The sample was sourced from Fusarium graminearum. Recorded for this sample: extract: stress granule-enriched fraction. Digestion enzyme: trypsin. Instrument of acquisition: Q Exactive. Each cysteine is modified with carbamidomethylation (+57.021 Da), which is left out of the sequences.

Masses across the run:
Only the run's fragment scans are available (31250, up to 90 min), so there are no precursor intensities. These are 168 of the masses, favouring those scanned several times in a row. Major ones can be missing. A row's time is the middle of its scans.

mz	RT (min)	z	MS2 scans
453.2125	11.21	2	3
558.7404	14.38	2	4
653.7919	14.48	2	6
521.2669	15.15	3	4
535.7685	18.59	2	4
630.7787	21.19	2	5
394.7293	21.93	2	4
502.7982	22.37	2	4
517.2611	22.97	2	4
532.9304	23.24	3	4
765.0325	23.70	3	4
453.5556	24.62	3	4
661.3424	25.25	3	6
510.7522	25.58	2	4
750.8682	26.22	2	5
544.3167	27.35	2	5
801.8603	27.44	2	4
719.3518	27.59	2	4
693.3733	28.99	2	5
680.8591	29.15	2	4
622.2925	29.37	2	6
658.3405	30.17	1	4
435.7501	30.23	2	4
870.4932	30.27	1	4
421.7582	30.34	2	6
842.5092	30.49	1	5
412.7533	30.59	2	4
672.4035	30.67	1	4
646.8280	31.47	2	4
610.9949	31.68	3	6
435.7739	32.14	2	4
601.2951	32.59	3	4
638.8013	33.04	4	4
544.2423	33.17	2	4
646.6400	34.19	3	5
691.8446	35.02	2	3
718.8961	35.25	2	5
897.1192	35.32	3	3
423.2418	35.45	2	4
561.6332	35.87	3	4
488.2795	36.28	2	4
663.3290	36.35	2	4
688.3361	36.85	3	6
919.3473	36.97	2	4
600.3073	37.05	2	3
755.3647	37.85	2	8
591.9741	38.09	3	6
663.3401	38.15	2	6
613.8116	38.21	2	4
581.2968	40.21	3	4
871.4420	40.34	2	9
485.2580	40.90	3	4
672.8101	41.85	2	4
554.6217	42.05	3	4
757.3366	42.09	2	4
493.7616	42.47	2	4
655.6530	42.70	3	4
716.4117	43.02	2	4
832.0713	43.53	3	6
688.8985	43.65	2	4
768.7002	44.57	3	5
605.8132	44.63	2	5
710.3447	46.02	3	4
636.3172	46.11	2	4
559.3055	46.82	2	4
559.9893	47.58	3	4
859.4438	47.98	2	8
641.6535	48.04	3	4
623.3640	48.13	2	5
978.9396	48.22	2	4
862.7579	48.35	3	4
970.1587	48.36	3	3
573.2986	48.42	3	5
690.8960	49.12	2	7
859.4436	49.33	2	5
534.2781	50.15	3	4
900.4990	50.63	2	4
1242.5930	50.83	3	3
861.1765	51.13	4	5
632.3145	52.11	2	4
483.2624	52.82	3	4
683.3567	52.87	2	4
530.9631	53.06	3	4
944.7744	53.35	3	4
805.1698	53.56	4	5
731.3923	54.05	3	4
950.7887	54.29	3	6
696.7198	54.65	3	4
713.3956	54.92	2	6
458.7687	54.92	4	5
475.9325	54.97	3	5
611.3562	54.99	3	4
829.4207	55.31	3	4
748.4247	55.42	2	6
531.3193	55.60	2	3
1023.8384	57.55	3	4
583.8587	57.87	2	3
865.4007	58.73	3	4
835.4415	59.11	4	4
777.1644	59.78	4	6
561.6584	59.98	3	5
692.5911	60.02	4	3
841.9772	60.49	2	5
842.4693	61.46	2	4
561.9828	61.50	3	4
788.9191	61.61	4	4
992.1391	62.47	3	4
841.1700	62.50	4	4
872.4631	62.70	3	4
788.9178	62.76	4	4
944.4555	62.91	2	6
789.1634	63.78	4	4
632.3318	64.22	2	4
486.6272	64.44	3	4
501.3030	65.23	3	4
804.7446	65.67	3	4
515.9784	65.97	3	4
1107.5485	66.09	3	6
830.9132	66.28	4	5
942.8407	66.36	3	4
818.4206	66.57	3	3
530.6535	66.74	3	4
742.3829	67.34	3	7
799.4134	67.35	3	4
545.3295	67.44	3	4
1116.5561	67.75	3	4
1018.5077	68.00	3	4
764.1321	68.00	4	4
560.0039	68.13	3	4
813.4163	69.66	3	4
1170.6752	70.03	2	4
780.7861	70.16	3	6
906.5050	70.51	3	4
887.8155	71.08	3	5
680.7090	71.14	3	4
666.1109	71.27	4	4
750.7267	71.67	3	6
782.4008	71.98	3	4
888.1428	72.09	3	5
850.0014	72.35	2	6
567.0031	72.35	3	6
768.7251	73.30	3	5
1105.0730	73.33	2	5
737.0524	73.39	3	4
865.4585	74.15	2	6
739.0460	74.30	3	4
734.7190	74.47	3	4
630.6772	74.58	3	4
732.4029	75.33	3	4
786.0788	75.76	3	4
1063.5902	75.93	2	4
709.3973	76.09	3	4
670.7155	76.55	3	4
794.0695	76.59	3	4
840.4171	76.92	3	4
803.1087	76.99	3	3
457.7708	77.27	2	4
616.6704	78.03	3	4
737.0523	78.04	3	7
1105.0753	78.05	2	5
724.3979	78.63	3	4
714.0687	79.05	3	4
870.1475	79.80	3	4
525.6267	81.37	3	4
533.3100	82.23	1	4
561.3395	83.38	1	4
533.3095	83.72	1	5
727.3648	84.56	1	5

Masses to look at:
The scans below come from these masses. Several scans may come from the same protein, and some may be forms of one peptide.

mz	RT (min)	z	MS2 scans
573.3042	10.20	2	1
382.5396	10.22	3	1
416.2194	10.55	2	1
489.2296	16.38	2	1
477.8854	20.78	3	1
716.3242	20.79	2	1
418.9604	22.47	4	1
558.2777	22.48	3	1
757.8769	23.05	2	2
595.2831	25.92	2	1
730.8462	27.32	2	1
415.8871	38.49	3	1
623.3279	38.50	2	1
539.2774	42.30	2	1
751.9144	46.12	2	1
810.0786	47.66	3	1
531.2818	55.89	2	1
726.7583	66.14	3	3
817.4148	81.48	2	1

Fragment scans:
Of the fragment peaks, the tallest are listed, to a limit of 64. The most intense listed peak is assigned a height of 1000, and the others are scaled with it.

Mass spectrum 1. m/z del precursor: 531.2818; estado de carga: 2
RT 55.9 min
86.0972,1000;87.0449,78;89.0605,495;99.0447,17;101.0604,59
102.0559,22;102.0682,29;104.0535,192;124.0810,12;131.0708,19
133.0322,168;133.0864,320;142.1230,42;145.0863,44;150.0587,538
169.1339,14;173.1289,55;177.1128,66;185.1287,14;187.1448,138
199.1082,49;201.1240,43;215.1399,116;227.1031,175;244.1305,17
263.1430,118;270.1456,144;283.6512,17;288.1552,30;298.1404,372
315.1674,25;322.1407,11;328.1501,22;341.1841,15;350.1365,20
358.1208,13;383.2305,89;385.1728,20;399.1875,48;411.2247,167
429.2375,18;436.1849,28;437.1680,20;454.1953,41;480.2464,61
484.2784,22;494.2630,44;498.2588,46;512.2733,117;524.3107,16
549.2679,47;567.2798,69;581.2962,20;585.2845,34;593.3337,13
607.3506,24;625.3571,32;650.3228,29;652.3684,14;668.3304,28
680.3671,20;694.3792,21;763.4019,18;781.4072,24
Marked peaks:
150.0587 → y1+ +M
263.1430 → y2+ +I
215.1399 → b2+ +IT
512.2733 → b5+ +PEA
625.3571 → b6+ +L
494.2630 → b5-H2O+
607.3506 → b6-H2O+
694.3792 → b7-H2O+
781.4072 → b8-H2O+
187.1448 → a2+
484.2784 → a5+
173.1289 → internal LS-CO
185.1287 → internal AL
199.1082 → internal TP
201.1240 → internal LS
227.1031 → internal PE
270.1456 → internal LSS-H2O
288.1552 → internal LSS
298.1404 → internal PEA
328.1501 → internal TPE
399.1875 → internal TPEA
411.2247 → internal PEAL
498.2588 → internal PEALS
86.0972 → imm(L/I)
102.0559 → imm(E)
104.0535 → imm(M)
Sequences that fit:
- ITPEALSSIM, probability 0.98

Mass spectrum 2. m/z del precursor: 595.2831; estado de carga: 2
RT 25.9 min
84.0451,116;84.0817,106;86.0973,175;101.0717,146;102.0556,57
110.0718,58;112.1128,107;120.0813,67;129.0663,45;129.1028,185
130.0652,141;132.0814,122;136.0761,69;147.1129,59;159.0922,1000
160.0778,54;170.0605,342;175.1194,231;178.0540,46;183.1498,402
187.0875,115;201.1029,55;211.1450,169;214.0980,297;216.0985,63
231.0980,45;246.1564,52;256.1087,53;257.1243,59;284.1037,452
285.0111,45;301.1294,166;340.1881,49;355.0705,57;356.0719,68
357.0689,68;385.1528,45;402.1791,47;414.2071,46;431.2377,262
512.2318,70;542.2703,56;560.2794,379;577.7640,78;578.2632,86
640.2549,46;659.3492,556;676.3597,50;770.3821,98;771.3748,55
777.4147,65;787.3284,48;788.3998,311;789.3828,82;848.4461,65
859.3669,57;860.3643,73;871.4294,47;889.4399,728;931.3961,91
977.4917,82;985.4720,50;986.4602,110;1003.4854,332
Marked peaks:
175.1194 → y1+ +R
246.1564 → y2+ +A
431.2377 → y4+ +NA
560.2794 → y5+ +E
659.3492 → y6+ +V
788.3998 → y7+ +E
889.4399 → y8+ +T
1003.4854 → y9+ +N
301.1294 → b2+ +WN
402.1791 → b3+ +T
414.2071 → y4-NH3+
542.2703 → y5-H2O+
770.3821 → y7-H2O+
871.4294 → y8-H2O+
985.4720 → y9-H2O+
986.4602 → y9-NH3+
284.1037 → b2-NH3+
385.1528 → b3-NH3+
216.0985 → internal NT
231.0980 → internal TE
257.1243 → internal NAA
84.0451 → imm(E-H2O)
102.0556 → imm(E)
159.0922 → imm(W)
Sequences that fit:
- WNTEVENAAR, probability 0.99

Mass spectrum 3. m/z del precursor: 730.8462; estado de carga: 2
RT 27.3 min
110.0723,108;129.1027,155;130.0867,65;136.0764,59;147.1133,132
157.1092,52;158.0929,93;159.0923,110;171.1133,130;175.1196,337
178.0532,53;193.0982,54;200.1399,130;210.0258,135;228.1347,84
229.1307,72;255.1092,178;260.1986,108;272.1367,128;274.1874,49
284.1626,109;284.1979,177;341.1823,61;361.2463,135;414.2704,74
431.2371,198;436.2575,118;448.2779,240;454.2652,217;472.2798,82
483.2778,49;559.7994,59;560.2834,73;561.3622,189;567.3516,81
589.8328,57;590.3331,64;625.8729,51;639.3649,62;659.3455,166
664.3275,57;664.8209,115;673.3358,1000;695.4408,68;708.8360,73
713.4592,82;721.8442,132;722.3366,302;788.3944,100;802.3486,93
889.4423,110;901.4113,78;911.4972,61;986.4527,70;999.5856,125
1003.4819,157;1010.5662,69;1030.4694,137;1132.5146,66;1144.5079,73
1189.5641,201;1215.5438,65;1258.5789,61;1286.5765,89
Compared with scan 2, the neutral mass is about 271.13 Da heavier. The peaks in common include that scan's y1+, y4+, y5+, y6+, y7+, y8+ and y9+.
Marked peaks:
175.1196 → y1+ +R
431.2371 → y4+ +NAA
560.2834 → y5+ +E
659.3455 → y6+ +V
788.3944 → y7+ +E
889.4423 → y8+ +T
1003.4819 → y9+ +N
1189.5641 → y10+ +W
673.3358 → y11++ +R
272.1367 → b2+ +DR
802.3486 → b6+
901.4113 → b7+ +V
1030.4694 → b8+ +E
1144.5079 → b9+ +N
1215.5438 → b10+ +A
1286.5765 → b11+ +A
157.1092 → y1-H2O+
158.0929 → y1-NH3+
229.1307 → y2-NH3+
986.4527 → y9-NH3+
664.3275 → y11-H2O++
664.8209 → y11-NH3++
255.1092 → b2-NH3+
1258.5789 → a11+
721.8442 → precursor-H2O++
722.3366 → precursor-NH3++
159.0923 → imm(W)
Sequences that fit:
- DRWNTEVENAAR, probability 0.99

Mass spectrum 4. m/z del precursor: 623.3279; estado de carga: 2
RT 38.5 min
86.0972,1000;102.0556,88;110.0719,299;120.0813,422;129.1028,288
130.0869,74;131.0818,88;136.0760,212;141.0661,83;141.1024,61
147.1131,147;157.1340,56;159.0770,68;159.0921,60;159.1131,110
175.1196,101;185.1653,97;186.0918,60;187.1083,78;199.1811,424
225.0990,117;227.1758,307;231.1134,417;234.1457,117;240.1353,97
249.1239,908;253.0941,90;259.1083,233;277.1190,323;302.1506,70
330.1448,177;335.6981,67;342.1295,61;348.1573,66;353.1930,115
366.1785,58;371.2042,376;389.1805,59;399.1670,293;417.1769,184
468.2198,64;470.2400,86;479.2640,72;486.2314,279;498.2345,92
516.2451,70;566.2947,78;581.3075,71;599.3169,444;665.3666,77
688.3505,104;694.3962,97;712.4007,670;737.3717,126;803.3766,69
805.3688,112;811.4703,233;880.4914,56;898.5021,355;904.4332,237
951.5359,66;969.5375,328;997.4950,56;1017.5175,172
Marked peaks:
147.1131 → y1+ +K
234.1457 → y2+ +S
371.2042 → y3+ +H
486.2314 → y4+ +D
599.3169 → y5+ +L
712.4007 → y6+ +I
811.4703 → y7+ +V
898.5021 → y8+ +S
969.5375 → y9+ +A
277.1190 → b2+ +EF
348.1573 → b3+ +A
129.1028 → y1-H2O+
130.0869 → y1-NH3+
353.1930 → y3-H2O+
468.2198 → y4-H2O+
581.3075 → y5-H2O+
694.3962 → y6-H2O+
880.4914 → y8-H2O+
951.5359 → y9-H2O+
259.1083 → b2-H2O+
330.1448 → b3-H2O+
417.1769 → b4-H2O+
516.2451 → b5-H2O+
102.0556 → a1+
249.1239 → a2+
131.0818 → internal AS-CO
141.0661 → internal AS-H2O
159.0770 → internal AS
159.1131 → internal SV-CO
187.1083 → internal SV
199.1811 → internal IL-CO
225.0990 → internal HS
227.1758 → internal IL
253.0941 → internal DH
366.1785 → internal LDH
479.2640 → internal ILDH
86.0972 → imm(L/I)
110.0719 → imm(H)
120.0813 → imm(F)
Sequences that fit:
- EFASVILDHSK, probability 0.99

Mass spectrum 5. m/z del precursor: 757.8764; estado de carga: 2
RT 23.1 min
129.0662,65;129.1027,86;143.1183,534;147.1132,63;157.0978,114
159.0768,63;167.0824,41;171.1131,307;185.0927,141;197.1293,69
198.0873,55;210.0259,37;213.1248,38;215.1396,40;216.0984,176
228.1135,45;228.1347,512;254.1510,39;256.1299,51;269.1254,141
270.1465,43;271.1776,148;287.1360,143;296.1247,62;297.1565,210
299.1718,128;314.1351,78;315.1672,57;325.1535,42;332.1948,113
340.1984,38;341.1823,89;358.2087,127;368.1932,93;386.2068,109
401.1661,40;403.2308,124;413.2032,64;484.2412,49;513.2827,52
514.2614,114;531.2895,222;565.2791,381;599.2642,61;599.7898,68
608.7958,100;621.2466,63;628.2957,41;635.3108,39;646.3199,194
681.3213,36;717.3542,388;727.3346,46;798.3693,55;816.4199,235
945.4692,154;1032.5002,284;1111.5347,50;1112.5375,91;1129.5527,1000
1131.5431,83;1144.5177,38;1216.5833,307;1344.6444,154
Marked peaks:
147.1132 → y1+ +K
332.1948 → y3+ +GQ
403.2308 → y4+ +A
531.2895 → y5+ +Q
646.3199 → y6+ +D
717.3542 → y7+ +A
816.4199 → y8+ +V
945.4692 → y9+ +E
1032.5002 → y10+ +S
1129.5527 → y11+ +P
565.2791 → y11++
1216.5833 → y12+ +S
608.7958 → y12++
1344.6444 → y14+ +GA
171.1131 → b2+ +AV
228.1347 → b3+ +G
299.1718 → b4+ +A
386.2068 → b5+ +S
129.1027 → y1-H2O+
315.1672 → y3-NH3+
514.2614 → y5-NH3+
1111.5347 → y11-H2O+
599.7898 → y12-H2O++
635.3108 → y13-H2O++
368.1932 → b5-H2O+
681.3213 → b8-H2O+
143.1183 → a2+
271.1776 → a4+
358.2087 → a5+
129.0662 → internal GA
157.0978 → internal VG
159.0768 → internal AS
167.0824 → internal SP-H2O
185.0927 → internal SP
198.0873 → internal GAS-H2O
216.0984 → internal GAS
256.1299 → internal ASP
296.1247 → internal PSE-H2O
314.1351 → internal PSE
401.1661 → internal SPSE
413.2032 → internal PSEV
484.2412 → internal PSEVA
599.2642 → internal PSEVAD
Sequences that fit:
- AVGASPSEVADQAGQK, probability 0.99

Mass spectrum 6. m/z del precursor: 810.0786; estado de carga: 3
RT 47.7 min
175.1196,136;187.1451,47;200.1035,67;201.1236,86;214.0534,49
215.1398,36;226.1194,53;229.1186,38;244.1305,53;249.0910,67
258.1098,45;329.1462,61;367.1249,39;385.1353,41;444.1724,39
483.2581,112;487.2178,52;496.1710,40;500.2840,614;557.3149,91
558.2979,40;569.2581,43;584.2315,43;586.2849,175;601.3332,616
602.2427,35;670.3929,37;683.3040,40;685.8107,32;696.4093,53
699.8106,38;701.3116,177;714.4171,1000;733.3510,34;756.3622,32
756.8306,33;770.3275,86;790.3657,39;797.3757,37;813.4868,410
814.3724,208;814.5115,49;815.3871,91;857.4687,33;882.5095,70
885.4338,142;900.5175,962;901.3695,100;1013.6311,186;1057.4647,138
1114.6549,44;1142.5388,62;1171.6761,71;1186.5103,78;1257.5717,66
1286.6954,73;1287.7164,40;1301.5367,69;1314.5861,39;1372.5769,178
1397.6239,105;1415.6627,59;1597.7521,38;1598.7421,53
Marked peaks:
175.1196 → y1+ +R
500.2840 → y4+ +PVE
601.3332 → y5+ +T
714.4171 → y6+ +L
813.4868 → y7+ +V
900.5175 → y8+ +S
1114.6549 → y10+ +TL
1171.6761 → y11+ +G
1286.6954 → y12+ +D
244.1305 → b2+ +DK
487.2178 → b4+ +EN
586.2849 → b5+ +V
701.3116 → b6+ +D
885.4338 → b8+ +IA
1142.5388 → b10+ +QE
1257.5717 → b11+ +D
1314.5861 → b12+ +G
483.2581 → y4-NH3+
696.4093 → y6-H2O+
882.5095 → y8-H2O+
226.1194 → b2-H2O+
569.2581 → b5-NH3+
683.3040 → b6-H2O+
797.3757 → b7-NH3+
1397.6239 → b13-H2O+
699.8106 → b13-NH3++
1597.7521 → b15-H2O+
187.1451 → internal TL-CO
200.1035 → internal AQ
201.1236 → internal LS
215.1398 → internal TL
229.1186 → internal DI
258.1098 → internal QE
329.1462 → internal NVD
444.1724 → internal AQED
1598.7421 → b15-H2O+ 13C
Sequences that fit:
- DKENVDIAQEDGTLSVLTPVER, probability 0.99

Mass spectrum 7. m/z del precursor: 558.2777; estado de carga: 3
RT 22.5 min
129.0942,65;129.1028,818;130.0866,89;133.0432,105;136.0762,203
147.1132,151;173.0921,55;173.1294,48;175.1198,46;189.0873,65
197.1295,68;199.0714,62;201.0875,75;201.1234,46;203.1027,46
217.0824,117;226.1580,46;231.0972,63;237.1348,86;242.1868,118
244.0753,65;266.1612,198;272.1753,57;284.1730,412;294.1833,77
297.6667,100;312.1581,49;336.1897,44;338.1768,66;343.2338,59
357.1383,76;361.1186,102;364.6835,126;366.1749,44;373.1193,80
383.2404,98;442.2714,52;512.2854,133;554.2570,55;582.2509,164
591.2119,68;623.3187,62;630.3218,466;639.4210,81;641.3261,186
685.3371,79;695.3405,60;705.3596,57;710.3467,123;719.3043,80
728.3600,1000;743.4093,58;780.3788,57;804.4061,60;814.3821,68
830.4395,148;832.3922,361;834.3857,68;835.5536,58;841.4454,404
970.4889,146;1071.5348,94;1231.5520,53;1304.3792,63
Marked peaks:
147.1132 → y1+ +K
284.1730 → y2+ +H
383.2404 → y3+ +V
512.2854 → y4+ +E
641.3261 → y5+ +E
728.3600 → y6+ +S
364.6835 → y6++
841.4454 → y7+ +I
970.4889 → y8+ +E
1071.5348 → y9+ +T
780.3788 → y13++
242.1868 → b2+ +IK
442.2714 → b4+ +AE
832.3922 → b7+ +CTE
695.3405 → b12++
129.1028 → y1-H2O+
130.0866 → y1-NH3+
266.1612 → y2-H2O+
623.3187 → y5-H2O+
312.1581 → y5-H2O++
710.3467 → y6-H2O+
685.3371 → b6-H2O+
814.3821 → b7-H2O+
173.0921 → internal AE-CO
173.1294 → internal IS-CO
189.0873 → internal SE-CO
199.0714 → internal SE-H2O
201.0875 → internal AE
201.1234 → internal IS
203.1027 → internal TE-CO
217.0824 → internal SE
231.0972 → internal TE
237.1348 → internal VH
361.1186 → internal AEC
133.0432 → imm(C(cam))
Sequences that fit:
- IKAECTEISEEVHK, probability 0.99

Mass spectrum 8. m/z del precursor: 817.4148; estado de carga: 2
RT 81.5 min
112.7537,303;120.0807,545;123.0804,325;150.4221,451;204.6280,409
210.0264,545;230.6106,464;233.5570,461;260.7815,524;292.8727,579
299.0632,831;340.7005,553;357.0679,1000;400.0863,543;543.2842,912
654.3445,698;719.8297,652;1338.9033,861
Marked peaks: none made
Sequences that fit: none found

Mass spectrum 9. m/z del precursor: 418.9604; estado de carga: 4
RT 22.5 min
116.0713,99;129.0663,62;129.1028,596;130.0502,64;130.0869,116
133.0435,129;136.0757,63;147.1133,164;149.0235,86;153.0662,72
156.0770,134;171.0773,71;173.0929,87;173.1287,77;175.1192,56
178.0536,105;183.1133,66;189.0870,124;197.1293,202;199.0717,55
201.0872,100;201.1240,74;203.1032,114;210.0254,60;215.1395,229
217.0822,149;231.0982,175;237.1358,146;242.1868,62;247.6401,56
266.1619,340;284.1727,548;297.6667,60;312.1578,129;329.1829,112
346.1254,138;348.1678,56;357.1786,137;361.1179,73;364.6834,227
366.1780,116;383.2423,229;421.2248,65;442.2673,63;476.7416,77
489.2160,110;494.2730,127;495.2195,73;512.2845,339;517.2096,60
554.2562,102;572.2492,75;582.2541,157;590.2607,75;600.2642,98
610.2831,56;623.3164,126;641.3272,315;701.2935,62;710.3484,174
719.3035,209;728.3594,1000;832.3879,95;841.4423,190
Same neutral mass as scan 7, in a different charge state and at about the same time. Shared peaks include scan 7's y1+, y2+, y3+, y4+, y5+, y6+, y6++ and y7+.
Marked peaks:
147.1133 → y1+ +K
284.1727 → y2+ +H
383.2423 → y3+ +V
512.2845 → y4+ +E
641.3272 → y5+ +E
728.3594 → y6+ +S
364.6834 → y6++
841.4423 → y7+ +I
421.2248 → y7++
242.1868 → b2+ +IK
442.2673 → b4+ +AE
832.3879 → b7+ +CTE
129.1028 → y1-H2O+
130.0869 → y1-NH3+
266.1619 → y2-H2O+
494.2730 → y4-H2O+
247.6401 → y4-H2O++
623.3164 → y5-H2O+
710.3484 → y6-H2O+
476.7416 → y8-H2O++
173.0929 → internal AE-CO
173.1287 → internal IS-CO
183.1133 → internal IS-H2O
189.0870 → internal SE-CO
199.0717 → internal SE-H2O
201.0872 → internal AE
201.1240 → internal IS
203.1032 → internal TE-CO
217.0822 → internal SE
231.0982 → internal TE
237.1358 → internal VH
329.1829 → internal KAE
346.1254 → internal SEE
348.1678 → internal EVH-H2O
361.1179 → internal AEC
366.1780 → internal EVH
489.2160 → internal KAEC
495.2195 → internal EEVH
133.0435 → imm(C(cam))
Sequences that fit:
- IKAECTEISEEVHK, probability 0.99

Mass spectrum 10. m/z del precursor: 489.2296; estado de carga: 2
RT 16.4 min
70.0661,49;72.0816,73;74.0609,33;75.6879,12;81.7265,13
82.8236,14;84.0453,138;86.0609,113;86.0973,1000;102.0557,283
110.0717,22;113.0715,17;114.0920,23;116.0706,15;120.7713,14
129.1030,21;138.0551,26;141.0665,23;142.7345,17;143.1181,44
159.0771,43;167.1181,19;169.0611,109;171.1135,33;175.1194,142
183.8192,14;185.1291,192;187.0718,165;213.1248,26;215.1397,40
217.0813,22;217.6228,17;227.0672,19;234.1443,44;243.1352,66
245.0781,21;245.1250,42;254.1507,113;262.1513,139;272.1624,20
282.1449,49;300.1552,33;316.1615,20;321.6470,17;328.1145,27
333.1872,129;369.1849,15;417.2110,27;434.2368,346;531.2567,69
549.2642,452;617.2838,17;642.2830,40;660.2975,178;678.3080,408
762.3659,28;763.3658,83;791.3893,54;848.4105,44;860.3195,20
Marked peaks:
175.1194 → y1+ +R
262.1513 → y2+ +S
333.1872 → y3+ +A
434.2368 → y4+ +T
217.6228 → y4++
549.2642 → y5+ +D
678.3080 → y6+ +E
791.3893 → y7+ +L
848.4105 → y8+ +G
187.0718 → b2+ +EG
300.1552 → b3+ +L
245.1250 → y2-NH3+
316.1615 → y3-NH3+
417.2110 → y4-NH3+
531.2567 → y5-H2O+
660.2975 → y6-H2O+
169.0611 → b2-H2O+
282.1449 → b3-H2O+
102.0557 → a1+
159.0771 → a2+
272.1624 → a3+
143.1181 → internal GL-CO
171.1135 → internal GL
215.1397 → internal LE-CO
217.0813 → internal DT
227.0672 → internal ED-H2O
243.1352 → internal LE
245.0781 → internal ED
74.0609 → imm(T)
84.0453 → imm(E-H2O)
86.0973 → imm(L/I)
Sequences that fit:
- EGLEDTASR, probability 0.99

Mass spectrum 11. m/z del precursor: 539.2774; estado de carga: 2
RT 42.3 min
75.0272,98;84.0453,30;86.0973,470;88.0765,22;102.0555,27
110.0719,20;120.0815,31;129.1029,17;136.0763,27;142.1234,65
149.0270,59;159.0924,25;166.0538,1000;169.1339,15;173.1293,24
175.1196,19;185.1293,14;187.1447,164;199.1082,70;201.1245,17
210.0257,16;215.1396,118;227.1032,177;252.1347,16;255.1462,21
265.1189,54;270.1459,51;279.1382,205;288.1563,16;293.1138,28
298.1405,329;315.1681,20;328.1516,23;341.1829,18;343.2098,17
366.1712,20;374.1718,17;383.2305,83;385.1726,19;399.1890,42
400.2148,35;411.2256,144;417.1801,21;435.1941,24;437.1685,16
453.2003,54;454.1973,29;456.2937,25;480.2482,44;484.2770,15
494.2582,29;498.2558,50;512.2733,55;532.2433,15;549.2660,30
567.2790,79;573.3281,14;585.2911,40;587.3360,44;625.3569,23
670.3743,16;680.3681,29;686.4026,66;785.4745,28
Compared with scan 1, the neutral mass is about 15.99 Da heavier. The peaks in common include that scan's b2+, b5+ and b6+. Shifted by that mass: that scan's y1+ to 166.0538, y2+ to 279.1382.
Marked peaks:
166.0538 → y1+ +M(ox)
279.1382 → y2+ +I
366.1712 → y3+ +S
453.2003 → y4+ +S
215.1396 → b2+ +IT
512.2733 → b5+ +PEA
625.3569 → b6+ +L
435.1941 → y4-H2O+
573.3281 → y6-CH4SO+
494.2582 → b5-H2O+
187.1447 → a2+
484.2770 → a5+
173.1293 → internal LS-CO
185.1293 → internal AL
199.1082 → internal TP
201.1245 → internal LS
227.1032 → internal PE
270.1459 → internal LSS-H2O
288.1563 → internal LSS
298.1405 → internal PEA
328.1516 → internal TPE
399.1890 → internal TPEA
411.2256 → internal PEAL
498.2558 → internal PEALS
585.2911 → internal PEALSS
84.0453 → imm(E-H2O)
86.0973 → imm(L/I)
102.0555 → imm(E)
Sequences that fit:
- ITPEALSSIM(ox), probability 0.99

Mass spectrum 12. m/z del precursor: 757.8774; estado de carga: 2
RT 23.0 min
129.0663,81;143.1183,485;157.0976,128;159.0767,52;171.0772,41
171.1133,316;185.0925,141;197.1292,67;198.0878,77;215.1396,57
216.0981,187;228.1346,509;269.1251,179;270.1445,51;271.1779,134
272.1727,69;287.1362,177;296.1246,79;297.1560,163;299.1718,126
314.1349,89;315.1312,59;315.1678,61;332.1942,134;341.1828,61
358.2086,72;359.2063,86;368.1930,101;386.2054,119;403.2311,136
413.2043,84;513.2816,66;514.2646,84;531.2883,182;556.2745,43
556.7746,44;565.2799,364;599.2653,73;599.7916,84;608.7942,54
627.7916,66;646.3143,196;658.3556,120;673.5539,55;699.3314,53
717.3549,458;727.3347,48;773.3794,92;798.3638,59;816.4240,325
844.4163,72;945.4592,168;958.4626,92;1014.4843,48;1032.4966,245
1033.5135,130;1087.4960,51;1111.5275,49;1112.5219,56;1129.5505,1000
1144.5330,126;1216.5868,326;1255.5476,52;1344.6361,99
Same precursor as scan 5 and at about the same time. The peaks in common include scan 5's y8+, y9+, y10+, y11+, y11++, y12+, y12++ and y14+.
Marked peaks:
332.1942 → y3+ +GQK
403.2311 → y4+ +A
531.2883 → y5+ +Q
646.3143 → y6+ +D
717.3549 → y7+ +A
816.4240 → y8+ +V
945.4592 → y9+ +E
1032.4966 → y10+ +S
1129.5505 → y11+ +P
565.2799 → y11++
1216.5868 → y12+ +S
608.7942 → y12++
1344.6361 → y14+ +GA
171.1133 → b2+ +AV
228.1346 → b3+ +G
299.1718 → b4+ +A
386.2054 → b5+ +S
699.3314 → b8+ +PSE
1112.5219 → b12+
315.1678 → y3-NH3+
514.2646 → y5-NH3+
1014.4843 → y10-H2O+
1111.5275 → y11-H2O+
556.2745 → y11-H2O++
599.7916 → y12-H2O++
368.1930 → b5-H2O+
143.1183 → a2+
271.1779 → a4+
358.2086 → a5+
129.0663 → internal GA
157.0976 → internal VG
159.0767 → internal AS
185.0925 → internal SP
198.0878 → internal GAS-H2O
216.0981 → internal GAS
296.1246 → internal PSE-H2O
314.1349 → internal PSE
315.1312 → internal ADQ
413.2043 → internal PSEV
599.2653 → internal PSEVAD
556.7746 → y11-H2O++ 13C
Sequences that fit:
- AVGASPSEVADQAGQK, probability 0.99

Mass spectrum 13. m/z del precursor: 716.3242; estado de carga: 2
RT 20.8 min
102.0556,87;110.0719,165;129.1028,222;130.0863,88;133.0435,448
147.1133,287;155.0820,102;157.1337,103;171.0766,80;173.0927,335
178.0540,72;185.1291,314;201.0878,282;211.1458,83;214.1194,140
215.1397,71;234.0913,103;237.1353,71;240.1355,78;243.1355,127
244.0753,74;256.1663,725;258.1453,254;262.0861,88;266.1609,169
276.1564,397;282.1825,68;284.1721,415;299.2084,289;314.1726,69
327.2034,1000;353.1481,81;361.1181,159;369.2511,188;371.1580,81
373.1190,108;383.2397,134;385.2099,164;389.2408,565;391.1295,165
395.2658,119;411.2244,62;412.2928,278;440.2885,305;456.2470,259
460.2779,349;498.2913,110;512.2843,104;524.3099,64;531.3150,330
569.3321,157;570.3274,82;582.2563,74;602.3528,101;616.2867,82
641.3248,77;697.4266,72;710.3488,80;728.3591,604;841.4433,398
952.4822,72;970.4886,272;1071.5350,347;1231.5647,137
Compared with scan 7, the neutral mass is about 241.18 Da lighter. Shared peaks include that scan's y2+, y3+, y4+, y5+, y6+, y7+, y8+ and y9+. Moved by the same mass: scan 7's b4+ to 201.0878 (b2+ here).
Marked peaks:
147.1133 → y1+ +K
284.1721 → y2+ +H
383.2397 → y3+ +V
512.2843 → y4+ +E
641.3248 → y5+ +E
728.3591 → y6+ +S
841.4433 → y7+ +I
970.4886 → y8+ +E
1071.5350 → y9+ +T
1231.5647 → y10+ +C
616.2867 → y10++
201.0878 → b2+ +AE
361.1181 → b3+ +C
129.1028 → y1-H2O+
130.0863 → y1-NH3+
266.1609 → y2-H2O+
710.3488 → y6-H2O+
952.4822 → y8-H2O+
173.0927 → a2+
373.1190 → internal ECT-H2O
391.1295 → internal ECT
102.0556 → imm(E)
110.0719 → imm(H)
133.0435 → imm(C(cam))
Sequences that fit:
- AECTEISEEVHK, probability 0.99

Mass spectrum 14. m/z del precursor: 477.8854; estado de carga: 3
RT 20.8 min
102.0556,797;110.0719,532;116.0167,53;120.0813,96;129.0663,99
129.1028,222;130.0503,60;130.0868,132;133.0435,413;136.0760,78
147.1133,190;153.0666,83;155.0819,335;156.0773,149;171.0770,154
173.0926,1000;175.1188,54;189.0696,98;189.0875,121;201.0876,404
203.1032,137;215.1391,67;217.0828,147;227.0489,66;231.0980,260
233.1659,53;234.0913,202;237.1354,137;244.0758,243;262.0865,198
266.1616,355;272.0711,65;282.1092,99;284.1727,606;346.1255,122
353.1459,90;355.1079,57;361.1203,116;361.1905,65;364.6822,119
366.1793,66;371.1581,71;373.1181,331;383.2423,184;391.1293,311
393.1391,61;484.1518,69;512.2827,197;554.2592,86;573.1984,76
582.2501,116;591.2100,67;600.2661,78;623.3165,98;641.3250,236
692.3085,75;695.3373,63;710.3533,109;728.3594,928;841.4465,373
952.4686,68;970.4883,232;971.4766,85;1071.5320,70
Same neutral mass as scan 13, in a different charge state and at about the same time. Shared peaks include scan 13's y2+, y3+, y4+, y5+, y6+, y7+, y8+ and y9+.
Marked peaks:
147.1133 → y1+ +K
284.1727 → y2+ +H
383.2423 → y3+ +V
512.2827 → y4+ +E
641.3250 → y5+ +E
728.3594 → y6+ +S
364.6822 → y6++
841.4465 → y7+ +I
970.4883 → y8+ +E
1071.5320 → y9+ +T
201.0876 → b2+ +AE
361.1203 → b3+ +C
591.2100 → b5+ +TE
129.1028 → y1-H2O+
130.0868 → y1-NH3+
266.1616 → y2-H2O+
623.3165 → y5-H2O+
710.3533 → y6-H2O+
952.4686 → y8-H2O+
573.1984 → b5-H2O+
173.0926 → a2+
189.0875 → internal SE-CO
203.1032 → internal TE-CO
217.0828 → internal SE
231.0980 → internal TE
234.0913 → internal CT-CO
237.1354 → internal VH
244.0758 → internal CT-H2O
262.0865 → internal CT
346.1255 → internal SEE
366.1793 → internal EVH
373.1181 → internal ECT-H2O
391.1293 → internal ECT
102.0556 → imm(E)
110.0719 → imm(H)
133.0435 → imm(C(cam))
Sequences that fit:
- AECTEISEEVHK, probability 0.99

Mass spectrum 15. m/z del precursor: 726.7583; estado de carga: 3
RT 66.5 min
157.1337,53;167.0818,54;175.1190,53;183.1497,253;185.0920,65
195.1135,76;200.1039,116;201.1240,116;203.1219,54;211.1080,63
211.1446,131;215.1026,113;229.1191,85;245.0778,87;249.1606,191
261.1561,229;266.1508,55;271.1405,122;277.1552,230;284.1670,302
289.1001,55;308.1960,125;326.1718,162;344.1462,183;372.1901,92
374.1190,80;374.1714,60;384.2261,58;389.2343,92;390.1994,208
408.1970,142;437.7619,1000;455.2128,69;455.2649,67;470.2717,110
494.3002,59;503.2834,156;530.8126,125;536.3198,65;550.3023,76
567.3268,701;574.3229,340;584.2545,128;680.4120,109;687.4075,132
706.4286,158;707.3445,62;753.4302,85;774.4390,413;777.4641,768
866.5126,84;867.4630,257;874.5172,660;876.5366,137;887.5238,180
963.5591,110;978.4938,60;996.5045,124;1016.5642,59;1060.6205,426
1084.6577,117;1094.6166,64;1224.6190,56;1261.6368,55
Marked peaks:
175.1190 → y1+ +R
470.2717 → y4+ +PPT
567.3268 → y5+ +P
284.1670 → y5++
680.4120 → y6+ +L
777.4641 → y7+ +P
389.2343 → y7++
874.5172 → y8+ +P
437.7619 → y8++
494.3002 → y9++ +L
1084.6577 → y10+ +P
200.1039 → b2+ +AQ
271.1405 → b3+ +A
384.2261 → b4+ +L
455.2649 → b5+ +A
753.4302 → b8+ +LQG
866.5126 → b9+ +L
1094.6166 → b11+ +ID
550.3023 → y5-NH3+
183.1497 → internal PL-CO
195.1135 → internal PP
201.1240 → internal ID-CO
211.1446 → internal PL
229.1191 → internal ID
308.1960 → internal PLP
326.1718 → internal IDP
Sequences that fit:
- AQALALQGLIDPLPPLPPPTR, probability 0.99

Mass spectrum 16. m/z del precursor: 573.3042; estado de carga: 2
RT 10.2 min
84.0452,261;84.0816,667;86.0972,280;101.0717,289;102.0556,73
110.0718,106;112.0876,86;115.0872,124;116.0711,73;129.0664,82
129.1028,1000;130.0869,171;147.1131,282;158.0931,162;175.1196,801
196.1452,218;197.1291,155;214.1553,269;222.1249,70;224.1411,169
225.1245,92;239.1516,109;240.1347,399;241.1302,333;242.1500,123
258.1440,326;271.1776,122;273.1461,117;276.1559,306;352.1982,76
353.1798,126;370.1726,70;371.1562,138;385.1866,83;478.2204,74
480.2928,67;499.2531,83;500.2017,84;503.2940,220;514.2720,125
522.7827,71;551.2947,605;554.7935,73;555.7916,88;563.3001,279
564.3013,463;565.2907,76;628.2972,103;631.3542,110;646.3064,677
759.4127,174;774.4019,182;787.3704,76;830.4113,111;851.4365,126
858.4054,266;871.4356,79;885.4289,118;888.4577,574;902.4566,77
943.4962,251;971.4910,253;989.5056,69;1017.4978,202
Marked peaks:
175.1196 → y1+ +R
503.2940 → y5+
631.3542 → y6+ +Q
759.4127 → y7+ +Q
888.4577 → y8+ +E
522.7827 → y9++ +R
787.3704 → b7+
858.4054 → b8+ +A
971.4910 → b9+ +L
158.0931 → y1-NH3+
271.1776 → y2-NH3+
871.4356 → y8-NH3+
514.2720 → y9-NH3++
241.1302 → b2-NH3+
370.1726 → b3-NH3+
385.1866 → b7-H2O++
830.4113 → a8+
943.4962 → a9+
564.3013 → precursor-H2O++
84.0452 → imm(E-H2O)
86.0972 → imm(L/I)
101.0717 → imm(Q)
102.0556 → imm(E)
112.0876 → imm(R-NH3)
Sequences that fit:
- TREQQGSALR, probability 0.99

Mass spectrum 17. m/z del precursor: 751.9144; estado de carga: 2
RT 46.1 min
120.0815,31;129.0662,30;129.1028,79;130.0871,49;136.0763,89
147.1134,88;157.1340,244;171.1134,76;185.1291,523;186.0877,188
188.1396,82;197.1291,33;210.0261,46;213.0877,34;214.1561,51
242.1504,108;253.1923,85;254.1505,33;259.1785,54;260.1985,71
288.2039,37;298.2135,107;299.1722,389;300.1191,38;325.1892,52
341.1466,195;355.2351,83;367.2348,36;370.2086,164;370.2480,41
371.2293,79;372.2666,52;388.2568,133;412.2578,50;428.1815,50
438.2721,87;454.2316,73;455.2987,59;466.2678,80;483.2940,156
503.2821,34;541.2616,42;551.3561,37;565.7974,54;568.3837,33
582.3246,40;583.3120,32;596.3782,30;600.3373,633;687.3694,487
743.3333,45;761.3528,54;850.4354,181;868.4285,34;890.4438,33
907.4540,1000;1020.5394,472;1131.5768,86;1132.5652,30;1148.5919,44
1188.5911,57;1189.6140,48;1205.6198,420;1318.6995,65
Marked peaks:
147.1134 → y1+ +K
260.1985 → y2+ +L
388.2568 → y3+ +Q
503.2821 → y4+ +D
600.3373 → y5+ +P
687.3694 → y6+ +S
850.4354 → y7+ +Y
907.4540 → y8+ +G
454.2316 → y8++
1020.5394 → y9+ +L
1148.5919 → y10+ +Q
1205.6198 → y11+ +G
1318.6995 → y12+ +I
185.1291 → b2+ +LA
298.2135 → b3+ +I
355.2351 → b4+ +G
483.2940 → b5+ +Q
596.3782 → b6+ +L
129.1028 → y1-H2O+
130.0871 → y1-NH3+
370.2480 → y3-H2O+
371.2293 → y3-NH3+
582.3246 → y5-H2O+
583.3120 → y5-NH3+
1131.5768 → y10-NH3+
565.7974 → y10-H2O++
1188.5911 → y11-NH3+
466.2678 → b5-NH3+
157.1340 → a2+
455.2987 → a5+
568.3837 → a6+
171.1134 → internal IG
186.0877 → internal GQ
213.0877 → internal PD
214.1561 → internal QL-CO
242.1504 → internal QL
299.1722 → internal IGQ
300.1191 → internal SPD
341.1466 → internal PDQ
370.2086 → internal AIGQ
412.2578 → internal IGQL
428.1815 → internal SPDQ
136.0763 → imm(Y)
Sequences that fit:
- LAIGQLGYSPDQLK, probability 0.99

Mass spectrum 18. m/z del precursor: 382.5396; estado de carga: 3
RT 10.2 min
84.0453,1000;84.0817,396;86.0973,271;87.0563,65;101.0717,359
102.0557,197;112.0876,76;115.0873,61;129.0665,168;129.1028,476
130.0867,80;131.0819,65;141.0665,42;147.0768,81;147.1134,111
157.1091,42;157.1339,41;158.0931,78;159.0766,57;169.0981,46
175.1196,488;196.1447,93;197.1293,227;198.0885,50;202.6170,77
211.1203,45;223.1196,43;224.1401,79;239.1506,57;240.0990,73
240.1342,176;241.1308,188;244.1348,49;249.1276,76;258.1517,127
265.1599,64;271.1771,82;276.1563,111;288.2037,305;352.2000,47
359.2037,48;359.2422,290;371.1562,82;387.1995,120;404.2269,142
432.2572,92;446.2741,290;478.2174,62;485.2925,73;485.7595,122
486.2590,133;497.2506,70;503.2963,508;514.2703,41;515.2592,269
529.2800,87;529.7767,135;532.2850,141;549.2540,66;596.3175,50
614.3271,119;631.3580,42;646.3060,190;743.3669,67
Same neutral mass as scan 16, in a different charge state and at about the same time. Recurring here: scan 16's y1+, y5+ and y6+.
Marked peaks:
175.1196 → y1+ +R
288.2037 → y2+ +L
359.2422 → y3+ +A
446.2741 → y4+ +S
503.2963 → y5+ +G
631.3580 → y6+ +Q
387.1995 → b3+ +TRE
515.2592 → b4+ +Q
157.1091 → y1-H2O+
158.0931 → y1-NH3+
271.1771 → y2-NH3+
614.3271 → y6-NH3+
514.2703 → y9-NH3++
241.1308 → b2-NH3+
497.2506 → b4-H2O+
249.1276 → b4-H2O++
359.2037 → a3+
84.0453 → imm(E-H2O)
86.0973 → imm(L/I)
101.0717 → imm(Q)
102.0557 → imm(E)
112.0876 → imm(R-NH3)
Sequences that fit:
- TREQQGSALR, probability 0.99

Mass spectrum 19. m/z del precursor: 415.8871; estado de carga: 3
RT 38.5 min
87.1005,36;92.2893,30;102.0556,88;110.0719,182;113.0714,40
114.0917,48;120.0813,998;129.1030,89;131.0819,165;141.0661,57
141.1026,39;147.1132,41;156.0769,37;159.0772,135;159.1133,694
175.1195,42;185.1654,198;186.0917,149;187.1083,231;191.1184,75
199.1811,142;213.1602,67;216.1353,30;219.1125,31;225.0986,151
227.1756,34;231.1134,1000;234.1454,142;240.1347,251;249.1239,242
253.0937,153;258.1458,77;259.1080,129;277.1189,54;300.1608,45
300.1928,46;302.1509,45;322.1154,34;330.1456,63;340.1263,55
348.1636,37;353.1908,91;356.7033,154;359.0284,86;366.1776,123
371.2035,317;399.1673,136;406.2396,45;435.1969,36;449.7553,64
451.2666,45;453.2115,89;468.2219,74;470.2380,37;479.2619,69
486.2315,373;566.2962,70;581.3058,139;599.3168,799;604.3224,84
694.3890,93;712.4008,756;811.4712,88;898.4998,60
Same neutral mass as scan 4, in a different charge state and at about the same time. The peaks in common include scan 4's y1+, y2+, y3+, y4+, y5+, y6+, y7+ and y8+.
Marked peaks:
147.1132 → y1+ +K
234.1454 → y2+ +S
371.2035 → y3+ +H
486.2315 → y4+ +D
599.3168 → y5+ +L
300.1608 → y5++
712.4008 → y6+ +I
356.7033 → y6++
811.4712 → y7+ +V
406.2396 → y7++
898.4998 → y8+ +S
449.7553 → y8++
277.1189 → b2+ +EF
129.1030 → y1-H2O+
216.1353 → y2-H2O+
353.1908 → y3-H2O+
468.2219 → y4-H2O+
581.3058 → y5-H2O+
694.3890 → y6-H2O+
259.1080 → b2-H2O+
330.1456 → b3-H2O+
102.0556 → a1+
249.1239 → a2+
131.0819 → internal AS-CO
141.0661 → internal AS-H2O
159.0772 → internal AS
159.1133 → internal SV-CO
185.1654 → internal VI-CO
187.1083 → internal SV
191.1184 → internal FA-CO
199.1811 → internal IL-CO
213.1602 → internal VI
219.1125 → internal FA
225.0986 → internal HS
227.1756 → internal IL
240.1347 → internal ASV-H2O
253.0937 → internal DH
258.1458 → internal ASV
300.1928 → internal SVI
322.1154 → internal DHS-H2O
340.1263 → internal DHS
366.1776 → internal LDH
453.2115 → internal LDHS
479.2619 → internal ILDH
110.0719 → imm(H)
120.0813 → imm(F)
Sequences that fit:
- EFASVILDHSK, probability 0.99

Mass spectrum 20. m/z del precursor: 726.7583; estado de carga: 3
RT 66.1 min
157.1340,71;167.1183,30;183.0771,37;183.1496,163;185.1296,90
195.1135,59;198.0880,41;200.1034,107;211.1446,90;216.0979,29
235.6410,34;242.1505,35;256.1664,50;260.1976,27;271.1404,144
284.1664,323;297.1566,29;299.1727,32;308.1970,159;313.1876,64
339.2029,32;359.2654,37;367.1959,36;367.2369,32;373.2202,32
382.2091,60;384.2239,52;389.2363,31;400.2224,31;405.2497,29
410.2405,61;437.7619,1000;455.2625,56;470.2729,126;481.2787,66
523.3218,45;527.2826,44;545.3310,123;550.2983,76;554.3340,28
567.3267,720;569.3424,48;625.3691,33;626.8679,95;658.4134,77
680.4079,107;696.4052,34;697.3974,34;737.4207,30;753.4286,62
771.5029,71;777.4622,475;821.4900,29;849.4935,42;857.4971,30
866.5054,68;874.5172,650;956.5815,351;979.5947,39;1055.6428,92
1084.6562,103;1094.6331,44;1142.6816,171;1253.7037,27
The same precursor as scan 15 and at about the same time. Shared peaks include scan 15's y5+, y5++, y6+, y7+, y7++, y8+, y8++ and y10+.
Marked peaks:
373.2202 → y3+ +PTR
470.2729 → y4+ +P
235.6410 → y4++
567.3267 → y5+ +P
284.1664 → y5++
680.4079 → y6+ +L
777.4622 → y7+ +P
389.2363 → y7++
874.5172 → y8+ +P
437.7619 → y8++
1084.6562 → y10+ +PL
200.1034 → b2+ +AQ
271.1404 → b3+ +A
384.2239 → b4+ +L
455.2625 → b5+ +A
696.4052 → b7+ +LQ
753.4286 → b8+ +G
866.5054 → b9+ +L
979.5947 → b10+ +I
1094.6331 → b11+ +D
550.2983 → y5-NH3+
857.4971 → y8-NH3+
183.0771 → b2-NH3+
367.1959 → b4-NH3+
157.1340 → internal AL-CO
167.1183 → internal PP-CO
183.1496 → internal PL-CO
185.1296 → internal AL
195.1135 → internal PP
211.1446 → internal PL
242.1505 → internal LQ
256.1664 → internal ALA
299.1727 → internal LQG
308.1970 → internal PLP
313.1876 → internal QAL
405.2497 → internal PLPP
Sequences that fit:
- AQALALQGLIDPLPPLPPPTR, probability 0.99

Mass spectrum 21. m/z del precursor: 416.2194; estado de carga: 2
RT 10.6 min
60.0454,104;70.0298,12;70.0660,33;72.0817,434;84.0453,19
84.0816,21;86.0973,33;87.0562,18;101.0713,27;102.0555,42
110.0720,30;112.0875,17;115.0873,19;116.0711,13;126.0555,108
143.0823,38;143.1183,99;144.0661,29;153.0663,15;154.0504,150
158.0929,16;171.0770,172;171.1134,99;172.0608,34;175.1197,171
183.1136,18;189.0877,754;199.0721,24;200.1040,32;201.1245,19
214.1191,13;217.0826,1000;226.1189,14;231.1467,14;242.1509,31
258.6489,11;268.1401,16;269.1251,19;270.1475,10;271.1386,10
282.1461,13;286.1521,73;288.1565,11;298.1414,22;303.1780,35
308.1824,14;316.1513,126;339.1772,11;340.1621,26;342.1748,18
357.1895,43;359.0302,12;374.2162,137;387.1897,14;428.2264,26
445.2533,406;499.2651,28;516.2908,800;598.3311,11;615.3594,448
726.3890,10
Marked peaks:
175.1197 → y1+ +R
303.1780 → y2+ +Q
374.2162 → y3+ +A
445.2533 → y4+ +A
516.2908 → y5+ +A
258.6489 → y5++
615.3594 → y6+ +V
308.1824 → y6++
217.0826 → b2+ +SE
316.1513 → b3+ +V
387.1897 → b4+ +A
158.0929 → y1-NH3+
286.1521 → y2-NH3+
357.1895 → y3-NH3+
428.2264 → y4-NH3+
499.2651 → y5-NH3+
598.3311 → y6-NH3+
726.3890 → y7-H2O+
199.0721 → b2-H2O+
298.1414 → b3-H2O+
60.0454 → a1+
189.0877 → a2+
288.1565 → a3+
115.0873 → internal AA-CO
143.0823 → internal AA
143.1183 → internal VA-CO
171.1134 → internal VA
200.1040 → internal AQ
214.1191 → internal AAA
242.1509 → internal VAA
271.1386 → internal AAQ
72.0817 → imm(V)
84.0453 → imm(E-H2O)
101.0713 → imm(Q)
102.0555 → imm(E)
112.0875 → imm(R-NH3)
Sequences that fit:
- SEVAAAQR, probability 0.99

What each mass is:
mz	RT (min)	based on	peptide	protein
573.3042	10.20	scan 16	TREQQGSALR	MICOS complex subunit MIC12 (A0A9N8RBC4)
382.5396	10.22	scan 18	TREQQGSALR	MICOS complex subunit MIC12 (A0A9N8RBC4)
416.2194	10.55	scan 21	SEVAAAQR	MICOS complex subunit MIC12 (A0A9N8RBC4)
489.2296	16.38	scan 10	EGLEDTASR	MICOS complex subunit MIC12 (A0A9N8RBC4)
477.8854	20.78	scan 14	AECTEISEEVHK	Survival protein SurE-like phosphatase/nucleotidase domain-containing protein (A0A8H3Q612)
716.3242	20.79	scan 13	AECTEISEEVHK	Survival protein SurE-like phosphatase/nucleotidase domain-containing protein (A0A8H3Q612)
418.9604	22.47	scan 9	IKAECTEISEEVHK	Survival protein SurE-like phosphatase/nucleotidase domain-containing protein (A0A8H3Q612)
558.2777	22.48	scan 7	IKAECTEISEEVHK	Survival protein SurE-like phosphatase/nucleotidase domain-containing protein (A0A8H3Q612)
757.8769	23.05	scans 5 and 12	AVGASPSEVADQAGQK	MICOS complex subunit MIC12 (A0A9N8RBC4)
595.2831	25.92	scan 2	WNTEVENAAR	MICOS complex subunit MIC12 (A0A9N8RBC4)
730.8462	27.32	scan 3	DRWNTEVENAAR	MICOS complex subunit MIC12 (A0A9N8RBC4)
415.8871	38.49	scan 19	EFASVILDHSK	MICOS complex subunit MIC12 (A0A9N8RBC4)
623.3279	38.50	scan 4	EFASVILDHSK	MICOS complex subunit MIC12 (A0A9N8RBC4)
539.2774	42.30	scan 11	ITPEALSSIM(ox)	Survival protein SurE-like phosphatase/nucleotidase domain-containing protein (A0A8H3Q612)
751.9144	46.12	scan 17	LAIGQLGYSPDQLK	Survival protein SurE-like phosphatase/nucleotidase domain-containing protein (A0A8H3Q612)
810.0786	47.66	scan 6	DKENVDIAQEDGTLSVLTPVER	MICOS complex subunit MIC12 (A0A9N8RBC4)
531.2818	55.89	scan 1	ITPEALSSIM	Survival protein SurE-like phosphatase/nucleotidase domain-containing protein (A0A8H3Q612)
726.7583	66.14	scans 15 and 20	AQALALQGLIDPLPPLPPPTR	MICOS complex subunit MIC12 (A0A9N8RBC4)
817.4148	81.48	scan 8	unlabelled	-

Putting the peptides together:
- Scans 1, 7, 9, 11, 13, 14 and 17: 4 peptides of Survival protein SurE-like phosphatase/nucleotidase domain-containing protein (MDCFG202_LOCUS31868, A0A8H3Q612, Gibberella zeae). These scans cover residues 554-567, 577-590 and 618-627 of its 627 residues.
- Scans 2, 3, 4, 5, 6, 10, 12, 15, 16, 18, 19, 20 and 21: 9 peptides of MICOS complex subunit MIC12 (MDCFG202_LOCUS193526, A0A9N8RBC4, Gibberella zeae). These scans cover residues 28-66, 75-86, 98-106, 111-126 and 169-201 of its 240 residues.